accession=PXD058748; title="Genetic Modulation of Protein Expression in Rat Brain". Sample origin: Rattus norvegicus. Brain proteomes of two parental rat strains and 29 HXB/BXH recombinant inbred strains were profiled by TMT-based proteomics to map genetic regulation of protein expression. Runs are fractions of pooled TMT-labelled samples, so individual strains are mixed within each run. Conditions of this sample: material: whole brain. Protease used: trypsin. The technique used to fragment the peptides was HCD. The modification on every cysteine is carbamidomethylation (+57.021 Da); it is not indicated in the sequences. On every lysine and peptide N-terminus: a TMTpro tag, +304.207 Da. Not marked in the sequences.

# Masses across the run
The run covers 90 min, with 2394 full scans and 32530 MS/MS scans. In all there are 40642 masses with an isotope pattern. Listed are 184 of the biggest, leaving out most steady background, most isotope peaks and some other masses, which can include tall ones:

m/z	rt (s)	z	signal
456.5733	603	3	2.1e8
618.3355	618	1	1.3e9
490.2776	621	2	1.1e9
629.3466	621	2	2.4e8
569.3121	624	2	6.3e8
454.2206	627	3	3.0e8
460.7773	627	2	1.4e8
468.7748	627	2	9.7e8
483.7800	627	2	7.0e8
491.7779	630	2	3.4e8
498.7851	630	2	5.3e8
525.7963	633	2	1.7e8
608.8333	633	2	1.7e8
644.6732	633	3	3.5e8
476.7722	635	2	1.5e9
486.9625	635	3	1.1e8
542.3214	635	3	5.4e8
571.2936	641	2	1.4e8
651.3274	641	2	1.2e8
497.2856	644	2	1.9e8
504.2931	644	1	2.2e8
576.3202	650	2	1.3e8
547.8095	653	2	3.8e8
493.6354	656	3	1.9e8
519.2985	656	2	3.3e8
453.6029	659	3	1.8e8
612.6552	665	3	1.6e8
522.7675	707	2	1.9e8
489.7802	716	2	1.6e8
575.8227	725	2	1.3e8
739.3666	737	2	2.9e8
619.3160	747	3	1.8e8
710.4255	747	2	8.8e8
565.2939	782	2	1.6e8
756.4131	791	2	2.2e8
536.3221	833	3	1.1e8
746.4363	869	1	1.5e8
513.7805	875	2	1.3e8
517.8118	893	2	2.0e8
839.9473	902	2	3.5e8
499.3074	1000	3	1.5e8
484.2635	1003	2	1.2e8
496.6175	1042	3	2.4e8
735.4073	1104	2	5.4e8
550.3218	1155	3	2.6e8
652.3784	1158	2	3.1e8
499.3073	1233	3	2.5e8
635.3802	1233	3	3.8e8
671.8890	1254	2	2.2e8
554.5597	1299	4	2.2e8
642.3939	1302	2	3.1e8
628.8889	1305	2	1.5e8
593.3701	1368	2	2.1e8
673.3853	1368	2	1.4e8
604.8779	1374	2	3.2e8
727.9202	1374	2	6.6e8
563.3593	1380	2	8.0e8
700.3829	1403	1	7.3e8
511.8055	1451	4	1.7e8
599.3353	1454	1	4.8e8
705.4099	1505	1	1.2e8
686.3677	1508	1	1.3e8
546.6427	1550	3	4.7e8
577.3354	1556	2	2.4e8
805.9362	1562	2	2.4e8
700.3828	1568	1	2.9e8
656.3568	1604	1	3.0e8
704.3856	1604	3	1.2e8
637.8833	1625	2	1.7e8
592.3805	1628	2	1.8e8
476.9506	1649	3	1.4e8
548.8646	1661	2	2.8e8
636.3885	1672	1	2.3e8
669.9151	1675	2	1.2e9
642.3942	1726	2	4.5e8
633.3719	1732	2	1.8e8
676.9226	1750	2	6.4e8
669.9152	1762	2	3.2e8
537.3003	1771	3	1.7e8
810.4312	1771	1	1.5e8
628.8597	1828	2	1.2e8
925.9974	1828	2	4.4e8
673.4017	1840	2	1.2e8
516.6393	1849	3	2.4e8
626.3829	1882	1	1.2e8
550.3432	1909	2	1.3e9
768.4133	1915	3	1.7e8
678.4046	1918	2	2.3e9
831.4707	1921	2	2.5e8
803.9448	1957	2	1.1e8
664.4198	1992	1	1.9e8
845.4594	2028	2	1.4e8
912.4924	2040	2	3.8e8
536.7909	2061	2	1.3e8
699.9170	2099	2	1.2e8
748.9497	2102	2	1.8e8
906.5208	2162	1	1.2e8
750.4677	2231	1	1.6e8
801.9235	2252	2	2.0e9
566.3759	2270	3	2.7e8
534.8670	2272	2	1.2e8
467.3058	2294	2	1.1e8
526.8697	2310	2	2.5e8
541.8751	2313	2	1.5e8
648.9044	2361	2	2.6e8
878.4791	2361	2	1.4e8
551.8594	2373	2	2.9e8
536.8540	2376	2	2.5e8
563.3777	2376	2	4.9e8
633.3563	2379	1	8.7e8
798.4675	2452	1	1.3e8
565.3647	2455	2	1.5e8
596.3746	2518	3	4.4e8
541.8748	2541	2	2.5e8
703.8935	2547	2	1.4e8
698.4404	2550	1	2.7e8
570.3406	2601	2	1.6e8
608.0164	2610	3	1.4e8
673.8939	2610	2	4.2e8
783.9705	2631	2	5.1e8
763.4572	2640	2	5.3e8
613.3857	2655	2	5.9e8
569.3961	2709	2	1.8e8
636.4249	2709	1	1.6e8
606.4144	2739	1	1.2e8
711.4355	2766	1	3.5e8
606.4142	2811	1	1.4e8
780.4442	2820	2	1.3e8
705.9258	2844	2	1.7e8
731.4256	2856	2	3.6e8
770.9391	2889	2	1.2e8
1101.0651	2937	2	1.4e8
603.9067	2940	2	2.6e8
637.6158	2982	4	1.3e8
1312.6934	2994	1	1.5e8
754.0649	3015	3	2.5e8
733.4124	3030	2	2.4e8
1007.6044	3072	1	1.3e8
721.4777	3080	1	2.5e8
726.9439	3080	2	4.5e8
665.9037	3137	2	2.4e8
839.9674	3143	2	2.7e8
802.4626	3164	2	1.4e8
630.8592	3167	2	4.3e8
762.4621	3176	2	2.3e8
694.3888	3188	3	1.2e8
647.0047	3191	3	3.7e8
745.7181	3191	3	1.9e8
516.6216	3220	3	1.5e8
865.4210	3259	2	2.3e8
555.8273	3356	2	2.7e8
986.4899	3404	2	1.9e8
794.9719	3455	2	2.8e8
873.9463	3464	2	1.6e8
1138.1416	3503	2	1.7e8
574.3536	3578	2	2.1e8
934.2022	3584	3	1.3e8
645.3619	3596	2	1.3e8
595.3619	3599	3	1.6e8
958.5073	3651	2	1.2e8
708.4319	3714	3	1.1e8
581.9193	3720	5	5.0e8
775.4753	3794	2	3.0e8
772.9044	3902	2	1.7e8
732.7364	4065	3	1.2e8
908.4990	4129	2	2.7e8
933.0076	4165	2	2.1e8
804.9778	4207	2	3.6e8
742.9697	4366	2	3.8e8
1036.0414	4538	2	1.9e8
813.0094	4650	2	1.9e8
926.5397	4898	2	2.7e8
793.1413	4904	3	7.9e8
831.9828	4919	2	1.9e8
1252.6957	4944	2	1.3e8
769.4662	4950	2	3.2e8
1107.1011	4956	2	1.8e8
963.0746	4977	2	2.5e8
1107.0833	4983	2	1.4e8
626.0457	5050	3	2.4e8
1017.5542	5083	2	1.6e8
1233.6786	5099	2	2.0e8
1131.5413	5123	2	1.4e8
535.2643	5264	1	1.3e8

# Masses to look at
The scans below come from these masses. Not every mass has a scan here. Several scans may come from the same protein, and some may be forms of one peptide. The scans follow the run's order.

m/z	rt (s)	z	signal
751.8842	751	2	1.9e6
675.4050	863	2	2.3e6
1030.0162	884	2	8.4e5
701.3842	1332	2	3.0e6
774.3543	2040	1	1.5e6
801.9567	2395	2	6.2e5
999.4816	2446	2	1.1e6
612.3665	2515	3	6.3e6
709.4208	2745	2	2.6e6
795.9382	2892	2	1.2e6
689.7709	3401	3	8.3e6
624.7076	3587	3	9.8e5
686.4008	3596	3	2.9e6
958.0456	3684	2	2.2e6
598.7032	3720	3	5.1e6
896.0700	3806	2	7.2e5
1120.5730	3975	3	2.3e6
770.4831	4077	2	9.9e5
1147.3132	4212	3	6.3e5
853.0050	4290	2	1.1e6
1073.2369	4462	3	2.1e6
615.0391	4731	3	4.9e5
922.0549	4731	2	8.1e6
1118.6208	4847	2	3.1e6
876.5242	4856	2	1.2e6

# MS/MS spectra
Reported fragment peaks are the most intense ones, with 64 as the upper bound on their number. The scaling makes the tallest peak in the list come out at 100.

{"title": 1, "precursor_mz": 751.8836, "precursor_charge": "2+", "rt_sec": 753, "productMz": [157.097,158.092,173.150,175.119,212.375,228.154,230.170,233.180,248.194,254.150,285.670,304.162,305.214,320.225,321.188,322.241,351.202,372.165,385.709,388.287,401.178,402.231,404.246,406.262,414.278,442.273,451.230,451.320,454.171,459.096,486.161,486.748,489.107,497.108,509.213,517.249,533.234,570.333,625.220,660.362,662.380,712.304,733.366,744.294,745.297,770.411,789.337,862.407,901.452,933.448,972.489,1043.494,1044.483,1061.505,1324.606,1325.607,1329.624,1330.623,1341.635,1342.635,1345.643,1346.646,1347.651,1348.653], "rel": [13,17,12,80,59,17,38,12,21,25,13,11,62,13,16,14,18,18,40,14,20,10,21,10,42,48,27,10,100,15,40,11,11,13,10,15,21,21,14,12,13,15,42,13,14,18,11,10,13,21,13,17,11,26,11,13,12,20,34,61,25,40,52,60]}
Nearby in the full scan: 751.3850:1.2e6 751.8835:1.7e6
Top candidate: HQAEMALNER
Estimated probability: 90%
Protein: Cytoplasmic protein (Nck1, A0A9K3Y859)
Labelled peaks: y1-NH3 = 158.092, y1 = 175.119, y2 = 304.162, cleaved tag = 305.214, y3-NH3 = 401.178, a1 = 414.278, b1 = 442.273, b5++ = 451.230, b6++ = 486.748, b2 = 570.333, y6 = 733.366, b4 = 770.411, y7 = 862.407, b5 = 901.452, y8 = 933.448, b6 = 972.489, y9-H2O = 1043.494, y9-NH3 = 1044.483, y9 = 1061.505

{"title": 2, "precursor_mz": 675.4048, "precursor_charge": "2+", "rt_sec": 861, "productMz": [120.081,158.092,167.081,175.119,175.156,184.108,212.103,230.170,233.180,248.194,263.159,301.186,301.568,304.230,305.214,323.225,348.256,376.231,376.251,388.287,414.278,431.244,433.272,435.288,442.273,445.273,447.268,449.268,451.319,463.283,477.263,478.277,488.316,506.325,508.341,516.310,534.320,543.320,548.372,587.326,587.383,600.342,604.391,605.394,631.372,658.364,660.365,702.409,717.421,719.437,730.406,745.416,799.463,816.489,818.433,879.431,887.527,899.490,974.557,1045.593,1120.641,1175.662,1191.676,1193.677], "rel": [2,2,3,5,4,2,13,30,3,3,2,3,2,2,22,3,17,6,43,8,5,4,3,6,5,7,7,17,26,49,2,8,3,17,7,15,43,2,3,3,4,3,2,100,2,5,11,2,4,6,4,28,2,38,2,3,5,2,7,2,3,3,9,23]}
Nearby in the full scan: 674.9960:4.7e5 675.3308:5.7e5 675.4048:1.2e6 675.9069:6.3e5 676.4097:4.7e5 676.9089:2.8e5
Top candidate: ASAPNPGK
Estimated probability: 99%
Protein: RAS protein activator like 1 (Rasal1, D3ZHY9)
Labelled peaks: int(PN-CO) = 184.108, int(PN) = 212.103, cleaved tag = 305.214, a1 = 348.256, b1 = 376.251, a2 = 435.288, b2-H2O = 445.273, y1 = 451.319, b2 = 463.283, a3 = 506.325, y2 = 508.341, b3-H2O = 516.310, b3 = 534.320, y3-H2O = 587.383, y3 = 605.394, b4 = 631.372, y4-NH3 = 702.409, a5 = 717.421, y4 = 719.437, b5 = 745.416, y5-NH3 = 799.463, y5 = 816.489, y6 = 887.527, b7 = 899.490, y7 = 974.557

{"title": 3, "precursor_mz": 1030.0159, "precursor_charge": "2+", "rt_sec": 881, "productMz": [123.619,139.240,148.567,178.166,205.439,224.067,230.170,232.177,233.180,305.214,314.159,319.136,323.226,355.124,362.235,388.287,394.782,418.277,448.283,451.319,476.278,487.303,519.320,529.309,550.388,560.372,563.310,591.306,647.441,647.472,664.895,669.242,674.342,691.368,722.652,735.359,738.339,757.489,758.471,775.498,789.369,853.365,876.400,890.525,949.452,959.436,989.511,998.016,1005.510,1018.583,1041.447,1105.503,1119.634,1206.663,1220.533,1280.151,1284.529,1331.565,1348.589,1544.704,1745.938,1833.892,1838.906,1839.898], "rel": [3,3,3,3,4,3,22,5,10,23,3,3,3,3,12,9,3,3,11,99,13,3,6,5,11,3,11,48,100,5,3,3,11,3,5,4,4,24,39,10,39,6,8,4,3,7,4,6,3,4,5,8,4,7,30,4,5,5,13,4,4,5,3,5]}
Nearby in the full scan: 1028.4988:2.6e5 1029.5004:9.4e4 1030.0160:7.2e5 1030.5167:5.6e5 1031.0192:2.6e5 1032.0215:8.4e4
Top candidate: GNDM(ox)DSTQDQPVK
Estimated probability: 99%
Protein: Glycylpeptide N-tetradecanoyltransferase 1 (Nmt1, Q8K1Q0)
Labelled peaks: cleaved tag = 305.214, b1 = 362.235, a2 = 448.283, y1 = 451.319, b2 = 476.278, y2 = 550.388, a3 = 563.310, b3 = 591.306, y3 = 647.441, b4-CH4SO = 674.342, b4 = 738.339, y4-H2O = 757.489, y4-NH3 = 758.471, y4 = 775.498, b5-CH4SO = 789.369, b5 = 853.365, b6-CH4SO = 876.400, y5 = 890.525, p-CH4SO++ = 998.016, y6 = 1018.583, b7 = 1041.447, b8-CH4SO = 1105.503, y7 = 1119.634, y8 = 1206.663, b9-CH4SO = 1220.533, b9 = 1284.529, b10-CH4SO = 1348.589, b12-CH4SO = 1544.704

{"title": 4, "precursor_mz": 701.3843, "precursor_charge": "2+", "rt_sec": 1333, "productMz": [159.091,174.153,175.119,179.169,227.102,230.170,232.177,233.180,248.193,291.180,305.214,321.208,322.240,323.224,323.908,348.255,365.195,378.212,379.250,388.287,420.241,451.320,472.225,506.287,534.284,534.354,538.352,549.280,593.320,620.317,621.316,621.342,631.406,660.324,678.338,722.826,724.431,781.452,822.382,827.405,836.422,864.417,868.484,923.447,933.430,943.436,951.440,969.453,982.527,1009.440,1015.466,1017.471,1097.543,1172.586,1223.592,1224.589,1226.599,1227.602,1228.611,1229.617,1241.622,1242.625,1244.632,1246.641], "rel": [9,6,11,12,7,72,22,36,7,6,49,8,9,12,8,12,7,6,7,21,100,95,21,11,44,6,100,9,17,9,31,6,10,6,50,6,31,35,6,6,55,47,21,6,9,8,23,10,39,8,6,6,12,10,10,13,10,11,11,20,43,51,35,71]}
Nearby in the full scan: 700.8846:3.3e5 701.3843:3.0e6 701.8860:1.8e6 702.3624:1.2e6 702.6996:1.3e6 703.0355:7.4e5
Top candidate: DNSGWSK
Estimated probability: 99%
Protein: a variant or close relative of RNA helicase (Ddx3x, D4ADE8)
Labelled peaks: Imm-W = 159.091, cleaved tag = 305.214, b1 = 420.241, y1 = 451.320, a2 = 506.287, b2 = 534.284, y2 = 538.352, a3 = 593.320, b3 = 621.316, b4-H2O = 660.324, b4 = 678.338, y3 = 724.431, y4 = 781.452, a5 = 836.422, b5 = 864.417, y5 = 868.484, b6-H2O = 933.430, b6 = 951.440, y6 = 982.527

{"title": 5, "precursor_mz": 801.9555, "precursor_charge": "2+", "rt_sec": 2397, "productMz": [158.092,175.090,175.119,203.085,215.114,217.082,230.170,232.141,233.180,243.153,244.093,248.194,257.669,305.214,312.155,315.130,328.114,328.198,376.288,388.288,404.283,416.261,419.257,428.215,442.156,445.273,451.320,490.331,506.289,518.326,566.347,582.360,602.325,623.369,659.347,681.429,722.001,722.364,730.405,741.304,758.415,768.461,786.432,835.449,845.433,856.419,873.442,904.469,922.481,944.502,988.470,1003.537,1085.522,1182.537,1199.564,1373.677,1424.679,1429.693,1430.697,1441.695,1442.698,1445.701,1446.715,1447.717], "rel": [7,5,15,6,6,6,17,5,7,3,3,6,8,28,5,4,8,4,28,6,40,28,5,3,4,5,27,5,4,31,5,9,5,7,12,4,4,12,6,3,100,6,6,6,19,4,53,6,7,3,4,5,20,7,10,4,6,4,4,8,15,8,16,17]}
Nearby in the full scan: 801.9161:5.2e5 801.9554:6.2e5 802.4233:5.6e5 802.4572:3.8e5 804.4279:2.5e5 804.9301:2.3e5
Top candidate: NSSELSVMK
Estimated probability: 90%
Protein: Epidermal growth factor receptor kinase substrate 8 (Eps8, F1M3L7)
Labelled peaks: cleaved tag = 305.214, b1 = 419.257, y1 = 451.320, b2 = 506.289, y2 = 582.360, y3 = 681.429, b4 = 722.364, y4 = 768.461, b5 = 835.449, b6-H2O = 904.469, b6 = 922.481, b7-H2O = 1003.537
Probable second peptide in the scan: VNPDDVGGEALGR, 2+, precursor 801.92. Ions: y1 = 175.119, y2 = 232.141, y4 = 416.261, b2 = 518.326, y6 = 602.325, y7 = 659.347, b4 = 730.405, y8 = 758.415, b5 = 845.433, y9 = 873.442, b6 = 944.502, y10 = 988.470, y11 = 1085.522, y12 = 1199.564

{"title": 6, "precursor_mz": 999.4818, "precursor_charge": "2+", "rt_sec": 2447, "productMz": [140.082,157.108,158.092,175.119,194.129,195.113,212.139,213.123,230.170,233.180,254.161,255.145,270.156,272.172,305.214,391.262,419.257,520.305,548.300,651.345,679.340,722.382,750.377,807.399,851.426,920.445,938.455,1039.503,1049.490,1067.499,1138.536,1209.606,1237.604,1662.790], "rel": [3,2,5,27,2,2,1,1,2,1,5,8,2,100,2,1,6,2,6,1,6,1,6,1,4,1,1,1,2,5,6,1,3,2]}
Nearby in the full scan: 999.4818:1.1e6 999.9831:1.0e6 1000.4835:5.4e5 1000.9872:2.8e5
Top candidate: NEMATSEAVM(ox)GLGDPR
Estimated probability: 99%
Protein: Gamma-aminobutyric acid receptor subunit beta-2 (Gabrb2, P63138)
Labelled peaks: y1-H2O = 157.108, y1-NH3 = 158.092, y1 = 175.119, y2-H2O = 254.161, y2-NH3 = 255.145, y2 = 272.172, cleaved tag = 305.214, a1 = 391.262, b1 = 419.257, a2 = 520.305, b2 = 548.300, a3 = 651.345, b3 = 679.340, a4 = 722.382, b4 = 750.377, b5 = 851.426, b6-H2O = 920.445, b6 = 938.455, a7 = 1039.503, b7-H2O = 1049.490, b7 = 1067.499, b8 = 1138.536, a9 = 1209.606, b9 = 1237.604, b14-CH4SO = 1662.790

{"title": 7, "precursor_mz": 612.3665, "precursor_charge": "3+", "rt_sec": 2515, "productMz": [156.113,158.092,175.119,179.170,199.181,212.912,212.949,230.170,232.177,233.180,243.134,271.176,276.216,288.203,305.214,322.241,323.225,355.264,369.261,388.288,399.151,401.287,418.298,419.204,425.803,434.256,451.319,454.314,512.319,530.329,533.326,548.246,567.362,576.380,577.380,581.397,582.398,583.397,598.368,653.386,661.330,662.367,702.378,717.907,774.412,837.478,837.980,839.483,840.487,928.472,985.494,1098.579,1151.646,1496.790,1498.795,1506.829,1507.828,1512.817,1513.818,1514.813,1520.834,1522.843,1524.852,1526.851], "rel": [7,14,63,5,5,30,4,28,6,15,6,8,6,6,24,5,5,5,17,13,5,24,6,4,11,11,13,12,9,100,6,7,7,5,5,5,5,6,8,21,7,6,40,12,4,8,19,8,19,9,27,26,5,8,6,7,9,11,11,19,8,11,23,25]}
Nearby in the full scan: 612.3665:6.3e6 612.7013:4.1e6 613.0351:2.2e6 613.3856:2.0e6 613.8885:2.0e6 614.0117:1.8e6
Top candidate: KLGPEGDELIR
Estimated probability: 99%
Protein: Amino acid transporter (Slc1a4, A6JQ21)
Labelled peaks: y1-NH3 = 158.092, y1 = 175.119, int(EL) = 243.134, y2-NH3 = 271.176, y2 = 288.203, cleaved tag = 305.214, b1++ = 369.261, int(PEGD) = 399.151, y3 = 401.287, b2++ = 425.803, b3++ = 454.314, y4-H2O = 512.319, y4 = 530.329, b5++ = 567.362, b7++ = 653.386, y6 = 702.378, b8++ = 717.907, y8 = 928.472, y9 = 985.494, y10 = 1098.579

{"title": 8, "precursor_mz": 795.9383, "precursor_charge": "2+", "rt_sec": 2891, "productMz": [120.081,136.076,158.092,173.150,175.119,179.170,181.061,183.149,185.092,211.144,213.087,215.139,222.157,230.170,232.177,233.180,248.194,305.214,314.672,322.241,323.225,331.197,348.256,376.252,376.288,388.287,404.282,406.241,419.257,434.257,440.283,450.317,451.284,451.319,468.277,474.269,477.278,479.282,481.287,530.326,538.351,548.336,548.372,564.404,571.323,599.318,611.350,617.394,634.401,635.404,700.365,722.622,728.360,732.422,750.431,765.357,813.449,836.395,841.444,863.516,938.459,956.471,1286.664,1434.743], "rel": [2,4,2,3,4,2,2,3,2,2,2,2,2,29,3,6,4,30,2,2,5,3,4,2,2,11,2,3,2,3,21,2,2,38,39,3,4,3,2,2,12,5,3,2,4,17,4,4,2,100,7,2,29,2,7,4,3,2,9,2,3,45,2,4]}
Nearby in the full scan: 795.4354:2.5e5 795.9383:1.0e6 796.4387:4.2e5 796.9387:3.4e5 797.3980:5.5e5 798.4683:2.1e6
Top candidate: YMELDPSK
Estimated probability: 99%
Protein: RAS protein activator like 1 (Rasal1, D3ZHY9)
Labelled peaks: Imm-Y = 136.076, int(PS) = 185.092, int(DP) = 213.087, cleaved tag = 305.214, a1 = 440.283, y1 = 451.319, b1 = 468.277, y2 = 538.351, a2 = 571.323, b2 = 599.318, y3-H2O = 617.394, y3 = 635.404, a3 = 700.365, b3 = 728.360, y4-H2O = 732.422, y4 = 750.431, a4 = 813.449, b4 = 841.444, y5 = 863.516, b5-H2O = 938.459, b5 = 956.471

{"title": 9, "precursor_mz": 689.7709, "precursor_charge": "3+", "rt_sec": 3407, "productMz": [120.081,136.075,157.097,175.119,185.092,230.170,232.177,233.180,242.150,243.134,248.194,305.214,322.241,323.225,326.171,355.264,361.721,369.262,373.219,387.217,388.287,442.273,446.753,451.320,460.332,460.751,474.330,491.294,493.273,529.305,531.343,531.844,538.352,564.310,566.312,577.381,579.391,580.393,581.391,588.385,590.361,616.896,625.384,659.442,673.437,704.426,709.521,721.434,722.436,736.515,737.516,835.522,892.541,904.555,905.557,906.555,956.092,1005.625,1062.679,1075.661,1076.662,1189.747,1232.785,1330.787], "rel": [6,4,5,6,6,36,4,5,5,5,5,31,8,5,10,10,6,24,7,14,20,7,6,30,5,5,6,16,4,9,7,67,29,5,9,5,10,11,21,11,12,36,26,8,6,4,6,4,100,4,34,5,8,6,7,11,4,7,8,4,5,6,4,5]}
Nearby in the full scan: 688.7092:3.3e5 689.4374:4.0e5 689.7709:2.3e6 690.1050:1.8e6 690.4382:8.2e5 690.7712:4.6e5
Top candidate: KPLDIGLPSSK
Estimated probability: 99%
Protein: Glutamate receptor ionotropic, NMDA 2B (Grin2b, Q00960)
Labelled peaks: int(PS-CO) = 157.097, int(PS) = 185.092, cleaved tag = 305.214, int(PLD) = 326.171, y4++ = 361.721, b1++ = 369.262, y1 = 451.320, b3++ = 474.330, b4++ = 531.844, y2 = 538.352, b5++ = 588.385, b6++ = 616.896, y3 = 625.384, b7++ = 673.437, y4-H2O = 704.426, a1 = 709.521, y4 = 722.436, b1 = 737.516, y5 = 835.522, y6 = 892.541, y7 = 1005.625, b4 = 1062.679, b6 = 1232.785, y10 = 1330.787

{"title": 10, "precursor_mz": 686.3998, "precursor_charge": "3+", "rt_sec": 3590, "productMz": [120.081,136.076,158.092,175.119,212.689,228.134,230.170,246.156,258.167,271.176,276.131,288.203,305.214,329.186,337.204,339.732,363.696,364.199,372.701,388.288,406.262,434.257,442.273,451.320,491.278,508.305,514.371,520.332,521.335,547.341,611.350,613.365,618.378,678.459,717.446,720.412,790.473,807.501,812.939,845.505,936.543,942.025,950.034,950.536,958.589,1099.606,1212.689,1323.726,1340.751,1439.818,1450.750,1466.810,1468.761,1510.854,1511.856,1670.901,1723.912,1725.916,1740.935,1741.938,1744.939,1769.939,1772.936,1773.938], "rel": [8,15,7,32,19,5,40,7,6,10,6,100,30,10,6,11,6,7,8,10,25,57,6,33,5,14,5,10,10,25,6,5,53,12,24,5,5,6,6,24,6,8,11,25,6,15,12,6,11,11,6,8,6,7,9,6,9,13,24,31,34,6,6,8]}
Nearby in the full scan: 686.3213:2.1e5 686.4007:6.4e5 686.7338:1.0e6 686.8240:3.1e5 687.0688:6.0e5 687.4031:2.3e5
Top candidate: ELAVQIYEEARK
Estimated probability: 99%
Protein: RNA helicase (Ddx3x, D4ADE8)
Labelled peaks: Imm-Y = 136.076, cleaved tag = 305.214, y3++ = 339.732, a1 = 406.262, b1 = 434.257, y1 = 451.320, b2 = 547.341, b3 = 618.378, y3 = 678.459, b4 = 717.446, y9++ = 720.412, y4-NH3 = 790.473, y4 = 807.501, b5 = 845.505, y5 = 936.543, b6 = 958.589, y6 = 1099.606, y7 = 1212.689, y8-NH3 = 1323.726, y8 = 1340.751, y9 = 1439.818, y10 = 1510.854, y10 isotope = 1511.856

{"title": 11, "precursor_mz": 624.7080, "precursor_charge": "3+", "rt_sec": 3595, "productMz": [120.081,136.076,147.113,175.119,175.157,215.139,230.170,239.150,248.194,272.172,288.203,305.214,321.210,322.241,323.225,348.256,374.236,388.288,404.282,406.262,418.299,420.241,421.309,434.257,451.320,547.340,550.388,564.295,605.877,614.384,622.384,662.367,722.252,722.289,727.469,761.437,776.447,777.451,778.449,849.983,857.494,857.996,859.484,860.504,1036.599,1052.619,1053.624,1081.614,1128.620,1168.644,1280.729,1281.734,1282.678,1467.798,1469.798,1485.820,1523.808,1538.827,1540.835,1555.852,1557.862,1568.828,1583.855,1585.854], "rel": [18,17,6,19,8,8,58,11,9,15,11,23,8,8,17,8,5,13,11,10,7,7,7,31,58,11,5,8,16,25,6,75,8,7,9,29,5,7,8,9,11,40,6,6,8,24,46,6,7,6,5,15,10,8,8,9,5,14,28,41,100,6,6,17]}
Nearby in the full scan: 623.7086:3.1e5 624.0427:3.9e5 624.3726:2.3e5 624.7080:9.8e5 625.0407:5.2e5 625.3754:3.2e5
Top candidate: ELDVVREIYK
Estimated probability: 99%
Protein: Formin-like 2 (Fmnl2, A0ABK0LBX3)
Labelled peaks: Imm-Y = 136.076, cleaved tag = 305.214, a1 = 406.262, y4-NH3++ = 420.241, b1 = 434.257, y1 = 451.320, b2 = 547.340, y7++ = 605.877, y2 = 614.384, b3 = 662.367, y3 = 727.469, b4 = 761.437, b5 = 860.504, b7-NH3 = 1128.620

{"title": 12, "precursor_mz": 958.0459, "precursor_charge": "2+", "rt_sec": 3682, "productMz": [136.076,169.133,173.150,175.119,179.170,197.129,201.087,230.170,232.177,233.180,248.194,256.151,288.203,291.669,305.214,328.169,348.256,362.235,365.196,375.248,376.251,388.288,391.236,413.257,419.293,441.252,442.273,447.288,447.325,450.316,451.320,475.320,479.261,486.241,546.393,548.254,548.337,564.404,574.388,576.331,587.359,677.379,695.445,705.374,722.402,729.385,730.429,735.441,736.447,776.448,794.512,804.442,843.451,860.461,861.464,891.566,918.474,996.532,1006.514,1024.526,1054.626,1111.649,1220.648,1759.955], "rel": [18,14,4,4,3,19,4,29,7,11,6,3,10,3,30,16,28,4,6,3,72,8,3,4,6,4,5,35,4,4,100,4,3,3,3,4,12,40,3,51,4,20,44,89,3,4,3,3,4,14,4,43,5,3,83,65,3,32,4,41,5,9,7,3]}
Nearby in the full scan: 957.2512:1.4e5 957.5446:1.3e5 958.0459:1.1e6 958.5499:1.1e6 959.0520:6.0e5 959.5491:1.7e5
Top candidate: AAEEVGYPVMIK
Estimated probability: 99%
Protein: Acetyl-CoA carboxylase 1 (Acaca, P11497)
Labelled peaks: Imm-Y = 136.076, int(PV-CO) = 169.133, int(PV) = 197.129, int(AE) = 201.087, cleaved tag = 305.214, int(PVM) = 328.169, a1 = 348.256, b1 = 376.251, a2 = 419.293, int(PVMI) = 441.252, b2 = 447.288, y1 = 451.320, y2-H2O = 546.393, a3 = 548.337, y2 = 564.404, b3 = 576.331, a4 = 677.379, y3 = 695.445, b4 = 705.374, a5 = 776.448, y4 = 794.512, b5 = 804.442, b6-H2O = 843.451, b6 = 861.464, y5 = 891.566, a7 = 996.532, b7-H2O = 1006.514, b7 = 1024.526, y6 = 1054.626, y7 = 1111.649, b9 = 1220.648

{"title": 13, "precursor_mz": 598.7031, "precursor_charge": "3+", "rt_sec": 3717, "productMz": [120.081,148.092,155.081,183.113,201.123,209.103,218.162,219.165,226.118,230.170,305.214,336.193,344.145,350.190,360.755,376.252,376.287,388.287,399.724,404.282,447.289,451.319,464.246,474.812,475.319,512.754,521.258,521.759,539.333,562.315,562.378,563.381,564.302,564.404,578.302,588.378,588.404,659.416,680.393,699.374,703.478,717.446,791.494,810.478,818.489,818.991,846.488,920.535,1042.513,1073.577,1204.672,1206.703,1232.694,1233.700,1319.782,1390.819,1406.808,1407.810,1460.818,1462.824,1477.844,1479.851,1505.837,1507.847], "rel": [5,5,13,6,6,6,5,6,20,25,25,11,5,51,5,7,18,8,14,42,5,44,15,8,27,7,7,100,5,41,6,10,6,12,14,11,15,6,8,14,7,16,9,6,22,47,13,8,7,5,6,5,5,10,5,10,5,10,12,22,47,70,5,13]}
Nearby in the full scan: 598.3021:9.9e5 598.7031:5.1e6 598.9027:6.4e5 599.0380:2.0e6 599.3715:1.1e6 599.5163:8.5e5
Top candidate: VALEEVERLK
Estimated probability: 99%
Protein: Plectin (Plec, P30427)
Labelled peaks: cleaved tag = 305.214, y3++ = 360.755, a1 = 376.287, b1 = 404.282, y1 = 451.319, y5++ = 474.812, b2 = 475.319, y6++ = 539.333, y2 = 564.404, b3 = 588.404, y3-NH3 = 703.478, b4 = 717.446, a5 = 818.489, b5 = 846.488, y7 = 1206.703, y8 = 1319.782, y9 = 1390.819

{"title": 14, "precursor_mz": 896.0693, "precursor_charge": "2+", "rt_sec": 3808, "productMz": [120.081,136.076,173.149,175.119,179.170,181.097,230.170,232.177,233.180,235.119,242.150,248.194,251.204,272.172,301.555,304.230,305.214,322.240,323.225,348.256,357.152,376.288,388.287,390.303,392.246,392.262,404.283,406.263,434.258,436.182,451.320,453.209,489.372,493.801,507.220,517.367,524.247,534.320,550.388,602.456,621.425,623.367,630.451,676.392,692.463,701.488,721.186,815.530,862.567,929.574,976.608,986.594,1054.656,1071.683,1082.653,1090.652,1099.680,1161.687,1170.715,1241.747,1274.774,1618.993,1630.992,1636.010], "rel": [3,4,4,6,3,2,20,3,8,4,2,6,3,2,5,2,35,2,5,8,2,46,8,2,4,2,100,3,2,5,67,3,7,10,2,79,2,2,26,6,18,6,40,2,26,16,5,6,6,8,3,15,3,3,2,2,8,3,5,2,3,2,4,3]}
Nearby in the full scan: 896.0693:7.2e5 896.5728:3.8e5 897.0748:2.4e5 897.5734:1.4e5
Top candidate: VLIANNGIAAVK
Estimated probability: 99%
Protein: Acetyl-CoA carboxylase 1 (Acaca, P11497)
Labelled peaks: int(GIA) = 242.150, cleaved tag = 305.214, int(ANNG) = 357.152, a1 = 376.288, b1 = 404.283, y1 = 451.320, a2 = 489.372, b2 = 517.367, y2 = 550.388, a3 = 602.456, y3 = 621.425, b3 = 630.451, y4 = 692.463, b4 = 701.488, b5 = 815.530, y6 = 862.567, b6 = 929.574, y7 = 976.608, b7 = 986.594, a8 = 1071.683, b8-NH3 = 1082.653, y8 = 1090.652, b8 = 1099.680, y9 = 1161.687, b9 = 1170.715, b10 = 1241.747, y10 = 1274.774

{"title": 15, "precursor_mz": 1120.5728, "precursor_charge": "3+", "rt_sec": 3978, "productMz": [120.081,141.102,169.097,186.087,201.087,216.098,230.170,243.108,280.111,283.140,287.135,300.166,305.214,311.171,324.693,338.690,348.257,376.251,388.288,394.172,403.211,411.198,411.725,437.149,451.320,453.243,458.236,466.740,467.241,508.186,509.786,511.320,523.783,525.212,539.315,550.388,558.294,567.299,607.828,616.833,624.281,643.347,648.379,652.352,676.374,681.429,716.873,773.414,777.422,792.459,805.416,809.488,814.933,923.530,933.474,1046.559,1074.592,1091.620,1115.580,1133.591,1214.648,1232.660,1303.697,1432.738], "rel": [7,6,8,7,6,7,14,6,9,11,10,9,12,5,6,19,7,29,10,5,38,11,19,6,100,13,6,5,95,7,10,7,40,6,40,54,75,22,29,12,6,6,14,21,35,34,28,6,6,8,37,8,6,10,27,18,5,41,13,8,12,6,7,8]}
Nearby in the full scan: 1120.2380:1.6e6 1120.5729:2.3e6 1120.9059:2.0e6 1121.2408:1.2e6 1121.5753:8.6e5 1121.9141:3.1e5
Top candidate: AYHEQLSVAEITNACFEPANQMVK at M+1
Estimated probability: 90%
Protein: Tubulin alpha-1A chain (Tuba1a, P68370) (or a close relative)
Labelled peaks: Imm-F = 120.081, int(PA-CO) = 141.102, int(PA) = 169.097, int(NA) = 186.087, int(AE) = 201.087, int(TN) = 216.098, int(NQ) = 243.108, int(PAN) = 283.140, int(TNA) = 287.135, cleaved tag = 305.214, b3++ = 338.690, a1 = 348.257, b1 = 376.251, b4++ = 403.211, int(PANQ) = 411.198, int(CFE) = 437.149, y1 = 451.320, b5-H2O++ = 458.236, b5++ = 467.241, int(ACFE) = 508.186, a2 = 511.320, b6++ = 523.783, b2 = 539.315, y2 = 550.388, b7-H2O++ = 558.294, b7++ = 567.299, b8-H2O++ = 607.828, b8++ = 616.833, b9-H2O++ = 643.347, a3 = 648.379, b9++ = 652.352, b3 = 676.374, y3 = 681.429, b10++ = 716.873, b11++ = 773.414, a4 = 777.422, y4-NH3 = 792.459, b4 = 805.416, y4 = 809.488, b12-H2O++ = 814.933, y5 = 923.530, b5 = 933.474, b6 = 1046.559, y7-NH3 = 1074.592, y7 = 1091.620, b7-H2O = 1115.580, b7 = 1133.591, b8-H2O = 1214.648, b8 = 1232.660, b9 = 1303.697, b10 = 1432.738

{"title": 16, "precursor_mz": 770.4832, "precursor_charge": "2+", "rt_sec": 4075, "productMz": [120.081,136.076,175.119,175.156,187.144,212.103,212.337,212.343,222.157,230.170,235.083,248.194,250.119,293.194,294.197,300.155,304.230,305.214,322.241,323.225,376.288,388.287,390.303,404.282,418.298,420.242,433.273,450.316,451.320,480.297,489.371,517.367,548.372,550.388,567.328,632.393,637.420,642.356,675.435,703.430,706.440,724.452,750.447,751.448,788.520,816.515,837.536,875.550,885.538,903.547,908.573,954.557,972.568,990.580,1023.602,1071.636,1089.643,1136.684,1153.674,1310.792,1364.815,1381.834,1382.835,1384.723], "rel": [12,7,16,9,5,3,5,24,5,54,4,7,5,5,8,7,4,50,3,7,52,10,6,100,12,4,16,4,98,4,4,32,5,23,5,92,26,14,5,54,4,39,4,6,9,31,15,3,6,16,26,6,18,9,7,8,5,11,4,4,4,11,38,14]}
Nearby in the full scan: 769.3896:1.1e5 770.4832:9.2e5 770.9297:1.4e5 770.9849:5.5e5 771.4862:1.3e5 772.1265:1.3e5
Top candidate: VLDALSSVK
Estimated probability: 99%
Protein: Carbonic anhydrase 1 (Ca1, B0BNN3)
Labelled peaks: int(LDA) = 300.155, cleaved tag = 305.214, a1 = 376.288, b1 = 404.282, y1 = 451.320, a2 = 489.371, b2 = 517.367, y2 = 550.388, b3 = 632.393, y3 = 637.420, a4 = 675.435, b4 = 703.430, y4-H2O = 706.440, y4 = 724.452, a5 = 788.520, b5 = 816.515, y5 = 837.536, a6 = 875.550, b6-H2O = 885.538, b6 = 903.547, y6 = 908.573, b7-H2O = 972.568, b7 = 990.580, y7 = 1023.602, b8-H2O = 1071.636, b8 = 1089.643, y8 = 1136.684

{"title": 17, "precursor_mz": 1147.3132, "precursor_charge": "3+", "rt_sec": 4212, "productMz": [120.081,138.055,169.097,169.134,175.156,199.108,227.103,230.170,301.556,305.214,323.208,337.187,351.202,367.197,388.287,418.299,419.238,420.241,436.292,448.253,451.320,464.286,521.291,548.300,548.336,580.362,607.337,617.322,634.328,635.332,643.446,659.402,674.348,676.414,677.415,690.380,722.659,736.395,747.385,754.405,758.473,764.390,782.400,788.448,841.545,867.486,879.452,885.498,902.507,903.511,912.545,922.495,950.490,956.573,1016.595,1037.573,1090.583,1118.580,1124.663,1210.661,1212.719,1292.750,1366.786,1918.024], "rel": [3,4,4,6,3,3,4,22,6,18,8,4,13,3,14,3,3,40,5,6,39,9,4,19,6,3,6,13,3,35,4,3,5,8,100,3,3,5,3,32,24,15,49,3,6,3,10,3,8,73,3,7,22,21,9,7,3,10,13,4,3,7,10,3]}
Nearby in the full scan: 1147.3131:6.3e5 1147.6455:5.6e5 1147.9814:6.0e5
Top candidate: DQSFPAPAPTPLKDPGPVIPEPEK
Estimated probability: 99%
Protein: Microtubule-associated protein 6 (Map6, Q63560)
Labelled peaks: Imm-F = 120.081, int(PA) = 169.097, int(PT) = 199.108, int(PE) = 227.103, cleaved tag = 305.214, int(PAPA) = 337.187, int(PGPV) = 351.202, int(PAPT) = 367.197, b1 = 420.241, y1 = 451.320, int(PGPVI) = 464.286, b2 = 548.300, int(KD) = 548.336, y2 = 580.362, a3 = 607.337, b3-H2O = 617.322, b3 = 635.332, int(PLK) = 643.446, y3-H2O = 659.402, y3 = 677.415, a4 = 754.405, int(PLKD) = 758.473, b4-H2O = 764.390, b4 = 782.400, y4-H2O = 788.448, int(PTPLK) = 841.545, b5 = 879.452, y5-H2O = 885.498, y5 = 903.511, int(PLKDPG) = 912.545, a6 = 922.495, b6 = 950.490, int(PTPLKD) = 956.573, y6 = 1016.595, b14++ = 1037.573, a8 = 1090.583, b8 = 1118.580, y8 = 1212.719, y10 = 1366.786

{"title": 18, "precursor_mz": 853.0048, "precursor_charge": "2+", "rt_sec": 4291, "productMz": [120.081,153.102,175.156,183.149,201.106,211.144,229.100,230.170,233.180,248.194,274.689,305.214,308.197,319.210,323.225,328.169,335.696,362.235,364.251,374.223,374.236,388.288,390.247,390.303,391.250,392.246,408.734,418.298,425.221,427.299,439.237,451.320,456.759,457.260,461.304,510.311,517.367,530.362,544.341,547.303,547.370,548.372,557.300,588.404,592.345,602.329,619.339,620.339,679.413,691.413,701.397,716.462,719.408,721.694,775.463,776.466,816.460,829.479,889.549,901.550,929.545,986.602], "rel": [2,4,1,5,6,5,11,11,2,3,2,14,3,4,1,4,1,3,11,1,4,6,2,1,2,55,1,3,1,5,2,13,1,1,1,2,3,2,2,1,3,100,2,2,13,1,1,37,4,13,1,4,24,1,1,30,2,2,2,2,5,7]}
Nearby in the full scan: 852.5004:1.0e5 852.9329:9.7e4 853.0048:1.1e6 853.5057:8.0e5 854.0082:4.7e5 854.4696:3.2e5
Top candidate: SPMVPLPMPK
Estimated probability: 99%
Protein: Carnitine O-acetyltransferase (Crat, Q704S8)
Labelled peaks: int(PL-CO) = 183.149, int(PM-CO) = 201.106, int(PL) = 211.144, int(PM) = 229.100, cleaved tag = 305.214, int(PLP) = 308.197, int(PMV) = 328.169, a1 = 364.251, b1 = 392.246, int(PMVP) = 425.221, int(PLPM) = 439.237, y1 = 451.320, a2 = 461.304, y2-H2O = 530.362, y2 = 548.372, a3 = 592.345, b3-H2O = 602.329, b3 = 620.339, y3 = 679.413, a4 = 691.413, b4-H2O = 701.397, b4 = 719.408, y4 = 776.466, b5 = 816.460, y5 = 889.549, a6 = 901.550, b6 = 929.545, y6 = 986.602

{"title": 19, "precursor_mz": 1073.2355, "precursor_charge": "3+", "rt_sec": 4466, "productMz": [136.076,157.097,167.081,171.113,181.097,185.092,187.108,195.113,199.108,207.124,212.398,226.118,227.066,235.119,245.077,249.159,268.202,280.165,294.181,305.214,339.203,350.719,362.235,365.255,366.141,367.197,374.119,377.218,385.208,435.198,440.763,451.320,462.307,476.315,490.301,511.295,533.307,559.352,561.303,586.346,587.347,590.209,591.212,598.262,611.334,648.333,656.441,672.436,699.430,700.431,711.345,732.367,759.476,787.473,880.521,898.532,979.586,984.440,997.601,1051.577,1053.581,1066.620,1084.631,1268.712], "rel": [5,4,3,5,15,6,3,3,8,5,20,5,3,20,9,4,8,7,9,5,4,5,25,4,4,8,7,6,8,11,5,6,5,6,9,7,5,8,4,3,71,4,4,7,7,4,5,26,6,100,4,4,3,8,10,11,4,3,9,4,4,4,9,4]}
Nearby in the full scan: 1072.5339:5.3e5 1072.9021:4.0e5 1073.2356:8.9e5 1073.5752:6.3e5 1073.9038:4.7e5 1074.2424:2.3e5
Top candidate: GPQLPTVSPSPPVM(ox)IPTVPHAEYIEGSP
Estimated probability: 90%
Protein: Microtubule-associated protein 6 (Map6, Q63560)
Labelled peaks: Imm-Y = 136.076, int(PT-CO) = 171.113, int(PT-H2O) = 181.097, y2-H2O = 185.092, int(VS) = 187.108, int(PP) = 195.113, int(PT) = 199.108, int(PH-CO) = 207.124, int(PQ) = 226.118, int(PH) = 235.119, int(PPV) = 294.181, cleaved tag = 305.214, int(PQL) = 339.203, b1 = 362.235, int(PTVS) = 385.208, int(PHAE) = 435.198, a3 = 559.352, b3 = 587.347, int(PHAEY) = 598.262, a4 = 672.436, b4 = 700.431, int(PHAEYI) = 711.345, b6-H2O = 880.521, b6 = 898.532, b7-H2O = 979.586, y9-H2O = 984.440, b7 = 997.601, b8-H2O = 1066.620, b8 = 1084.631, b10 = 1268.712

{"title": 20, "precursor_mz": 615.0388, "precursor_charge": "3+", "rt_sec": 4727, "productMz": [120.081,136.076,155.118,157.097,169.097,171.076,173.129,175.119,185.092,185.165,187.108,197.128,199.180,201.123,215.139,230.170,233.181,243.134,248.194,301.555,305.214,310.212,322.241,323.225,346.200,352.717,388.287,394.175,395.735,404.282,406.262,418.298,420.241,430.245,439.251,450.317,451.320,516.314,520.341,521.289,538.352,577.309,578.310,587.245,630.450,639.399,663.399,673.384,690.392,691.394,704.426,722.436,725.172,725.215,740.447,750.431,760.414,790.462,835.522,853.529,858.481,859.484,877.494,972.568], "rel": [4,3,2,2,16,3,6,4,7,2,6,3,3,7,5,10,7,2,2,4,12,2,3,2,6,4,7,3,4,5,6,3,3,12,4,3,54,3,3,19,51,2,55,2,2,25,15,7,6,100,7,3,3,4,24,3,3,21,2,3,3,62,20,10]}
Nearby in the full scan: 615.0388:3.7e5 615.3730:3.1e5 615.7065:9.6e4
Top candidate: TDGLVSLLTTSK
Estimated probability: 99%
Protein: Galactokinase (Galk1, A0A8I6ARU6)
Labelled peaks: int(VS-H2O) = 169.097, int(SL-CO) = 173.129, int(VS) = 187.108, int(LT-H2O) = 197.128, int(SL) = 201.123, int(LT) = 215.139, cleaved tag = 305.214, b1 = 406.262, y1 = 451.320, y2-H2O = 520.341, b2 = 521.289, y2 = 538.352, b3 = 578.310, y3 = 639.399, a4 = 663.399, b4-H2O = 673.384, b4 = 691.394, y4-H2O = 722.436, y4 = 740.447, b5 = 790.462, y5-H2O = 835.522, y5 = 853.529, b6-H2O = 859.484, b6 = 877.494, b7-H2O = 972.568

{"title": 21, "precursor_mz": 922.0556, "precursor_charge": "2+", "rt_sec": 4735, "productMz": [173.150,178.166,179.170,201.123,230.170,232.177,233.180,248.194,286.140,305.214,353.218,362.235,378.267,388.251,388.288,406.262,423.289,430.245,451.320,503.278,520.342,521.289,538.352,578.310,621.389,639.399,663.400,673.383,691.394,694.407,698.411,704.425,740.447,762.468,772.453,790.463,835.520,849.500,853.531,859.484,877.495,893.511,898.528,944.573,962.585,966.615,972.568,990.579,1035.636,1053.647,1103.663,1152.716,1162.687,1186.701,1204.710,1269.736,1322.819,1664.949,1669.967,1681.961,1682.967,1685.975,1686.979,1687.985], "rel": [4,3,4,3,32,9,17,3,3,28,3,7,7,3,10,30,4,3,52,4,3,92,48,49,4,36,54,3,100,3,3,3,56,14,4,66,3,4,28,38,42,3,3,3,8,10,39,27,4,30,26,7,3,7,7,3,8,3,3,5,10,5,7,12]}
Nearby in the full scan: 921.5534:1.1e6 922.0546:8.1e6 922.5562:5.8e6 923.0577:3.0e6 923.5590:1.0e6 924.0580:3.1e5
The same neutral mass as scan 20, at another charge and at about the same time. Shared peaks include that scan's b4, b5, b6, y1, y2, y3, y4 and y5.
Top candidate: TDGLVSLLTTSK
Estimated probability: 99%
Protein: Galactokinase (Galk1, A0A8I6ARU6)
Labelled peaks: int(SL) = 201.123, int(DGL) = 286.140, cleaved tag = 305.214, a1 = 378.267, b1 = 406.262, y1 = 451.320, b2-H2O = 503.278, y2-H2O = 520.342, b2 = 521.289, y2 = 538.352, b3 = 578.310, y3-H2O = 621.389, y3 = 639.399, a4 = 663.400, b4-H2O = 673.383, b4 = 691.394, y4 = 740.447, a5 = 762.468, b5-H2O = 772.453, b5 = 790.463, y5-H2O = 835.520, a6 = 849.500, y5 = 853.531, b6-H2O = 859.484, b6 = 877.495, a7 = 962.585, y6 = 966.615, b7-H2O = 972.568, b7 = 990.579, y7-H2O = 1035.636, y7 = 1053.647, b8 = 1103.663, y8 = 1152.716, b9-H2O = 1186.701, b9 = 1204.710, y10 = 1322.819

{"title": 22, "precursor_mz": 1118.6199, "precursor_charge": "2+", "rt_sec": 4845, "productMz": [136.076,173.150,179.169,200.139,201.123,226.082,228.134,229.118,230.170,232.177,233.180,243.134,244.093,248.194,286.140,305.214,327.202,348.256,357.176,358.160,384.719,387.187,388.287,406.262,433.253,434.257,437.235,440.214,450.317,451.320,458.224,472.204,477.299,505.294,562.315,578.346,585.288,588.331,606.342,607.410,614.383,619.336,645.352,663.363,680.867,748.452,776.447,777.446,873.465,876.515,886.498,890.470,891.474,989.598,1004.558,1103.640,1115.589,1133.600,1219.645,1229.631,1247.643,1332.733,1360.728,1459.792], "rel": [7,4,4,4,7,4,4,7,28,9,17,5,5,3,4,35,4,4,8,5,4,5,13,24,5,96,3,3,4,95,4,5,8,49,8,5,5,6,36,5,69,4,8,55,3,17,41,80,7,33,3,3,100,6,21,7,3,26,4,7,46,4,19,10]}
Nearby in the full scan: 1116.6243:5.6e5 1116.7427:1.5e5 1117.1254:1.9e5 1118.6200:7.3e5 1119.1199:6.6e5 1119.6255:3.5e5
Top candidate: EATGIDLENIVYYK
Estimated probability: 99%
Protein: F-actin monooxygenase (Mical3, A0A8I6A4K7)
Labelled peaks: Imm-Y = 136.076, int(NI-CO) = 200.139, int(ID-CO) = 201.123, int(EN-H2O) = 226.082, int(NI) = 228.134, int(ID) = 229.118, int(LE) = 243.134, int(EN) = 244.093, int(GID) = 286.140, cleaved tag = 305.214, int(NIV) = 327.202, int(LEN) = 357.176, int(DLE) = 358.160, int(TGID) = 387.187, a1 = 406.262, b1 = 434.257, y1 = 451.320, int(DLEN) = 472.204, a2 = 477.299, b2 = 505.294, a3 = 578.346, b3-H2O = 588.331, b3 = 606.342, y2 = 614.383, b4-H2O = 645.352, b4 = 663.363, a5 = 748.452, b5 = 776.447, y3 = 777.446, b6-H2O = 873.465, y4 = 876.515, b6 = 891.474, y5 = 989.598, b7 = 1004.558, y6 = 1103.640, b8-H2O = 1115.589, b8 = 1133.600, a9 = 1219.645, b9-H2O = 1229.631, b9 = 1247.643, a10 = 1332.733, b10 = 1360.728, b11 = 1459.792

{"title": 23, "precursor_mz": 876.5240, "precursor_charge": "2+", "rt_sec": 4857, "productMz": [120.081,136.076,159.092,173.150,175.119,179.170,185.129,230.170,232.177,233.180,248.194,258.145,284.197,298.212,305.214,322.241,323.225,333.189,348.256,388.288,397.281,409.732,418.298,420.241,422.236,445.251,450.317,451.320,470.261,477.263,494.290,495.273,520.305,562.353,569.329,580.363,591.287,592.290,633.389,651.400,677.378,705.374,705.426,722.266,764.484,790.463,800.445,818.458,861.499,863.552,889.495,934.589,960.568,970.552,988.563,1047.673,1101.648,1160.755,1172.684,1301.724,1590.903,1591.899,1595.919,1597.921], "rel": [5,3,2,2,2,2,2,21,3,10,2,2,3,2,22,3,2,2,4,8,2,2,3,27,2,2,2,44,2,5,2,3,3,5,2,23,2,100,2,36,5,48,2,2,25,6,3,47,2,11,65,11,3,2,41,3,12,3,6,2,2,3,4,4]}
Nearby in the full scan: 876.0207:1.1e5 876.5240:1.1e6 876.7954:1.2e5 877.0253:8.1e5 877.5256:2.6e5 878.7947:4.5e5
Top candidate: DGDILAVIAEK
Estimated probability: 99%
Protein: WD repeat-containing protein 19 (Wdr19, F1LV01)
Labelled peaks: int(LA) = 185.129, int(LAV) = 284.197, int(ILA) = 298.212, cleaved tag = 305.214, int(ILAV) = 397.281, b1 = 420.241, y1 = 451.320, b2 = 477.263, y2-H2O = 562.353, y2 = 580.363, b3 = 592.290, y3-H2O = 633.389, y3 = 651.400, a4 = 677.378, b4 = 705.374, y4 = 764.484, a5 = 790.463, b5-H2O = 800.445, b5 = 818.458, a6 = 861.499, y5 = 863.552, b6 = 889.495, y6 = 934.589, a7 = 960.568, b7-H2O = 970.552, b7 = 988.563, y7 = 1047.673, b8 = 1101.648, y8 = 1160.755, b9 = 1172.684, b10 = 1301.724

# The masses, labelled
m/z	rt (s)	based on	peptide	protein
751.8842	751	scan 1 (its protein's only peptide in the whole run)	HQAEMALNER	Nck1 (rests on one peptide)
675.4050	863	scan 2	ASAPNPGK	Rasal1
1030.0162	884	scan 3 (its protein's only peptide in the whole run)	GNDM(ox)DSTQDQPVK	Nmt1 (rests on one peptide)
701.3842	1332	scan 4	DNSGWSK	a variant or close relative of Ddx3x
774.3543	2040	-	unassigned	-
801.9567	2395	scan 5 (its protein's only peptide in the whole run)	NSSELSVMK	Eps8 (rests on one peptide)
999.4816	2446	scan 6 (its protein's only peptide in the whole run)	NEMATSEAVM(ox)GLGDPR	Gabrb2 (rests on one peptide)
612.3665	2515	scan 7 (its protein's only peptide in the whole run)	KLGPEGDELIR	Slc1a4 (rests on one peptide)
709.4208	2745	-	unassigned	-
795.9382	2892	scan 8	YMELDPSK	Rasal1
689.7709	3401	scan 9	KPLDIGLPSSK	Grin2b
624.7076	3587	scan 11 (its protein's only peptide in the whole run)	ELDVVREIYK	Fmnl2 (rests on one peptide)
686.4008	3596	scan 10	ELAVQIYEEARK	Ddx3x
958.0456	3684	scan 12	AAEEVGYPVMIK	Acaca
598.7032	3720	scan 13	VALEEVERLK	Plec
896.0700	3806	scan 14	VLIANNGIAAVK	Acaca
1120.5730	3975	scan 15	AYHEQLSVAEITNACFEPANQMVK at M+1	Tuba1a (or a close relative)
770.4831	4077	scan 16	VLDALSSVK	Ca1
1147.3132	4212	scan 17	DQSFPAPAPTPLKDPGPVIPEPEK	Map6
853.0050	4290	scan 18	SPMVPLPMPK	Crat
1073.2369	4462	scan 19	GPQLPTVSPSPPVM(ox)IPTVPHAEYIEGSP	Map6
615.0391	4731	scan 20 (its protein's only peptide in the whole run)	TDGLVSLLTTSK	Galk1 (rests on one peptide)
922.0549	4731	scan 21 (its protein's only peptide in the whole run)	TDGLVSLLTTSK	Galk1 (rests on one peptide)
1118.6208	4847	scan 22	EATGIDLENIVYYK	Mical3
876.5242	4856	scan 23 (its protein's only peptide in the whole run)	DGDILAVIAEK	Wdr19 (rests on one peptide)

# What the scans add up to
- Scans 2 and 8: 2 peptides of RAS protein activator like 1 (Rasal1, D3ZHY9). These scans cover residues 379-386 and 670-677 of its 801 residues.
- Scans 4 and 10: 2 peptides of RNA helicase (Ddx3x, D4ADE8) or of its close relatives.
- Scans 12 and 14: 2 peptides of Acetyl-CoA carboxylase 1 (Acaca, P11497). These scans cover residues 120-131 and 299-310 of its 2345 residues.
- Scans 17 and 19: 2 peptides of Microtubule-associated protein 6 (Map6, Q63560). These scans cover residues 756-779 and 925-952 of its 952 residues.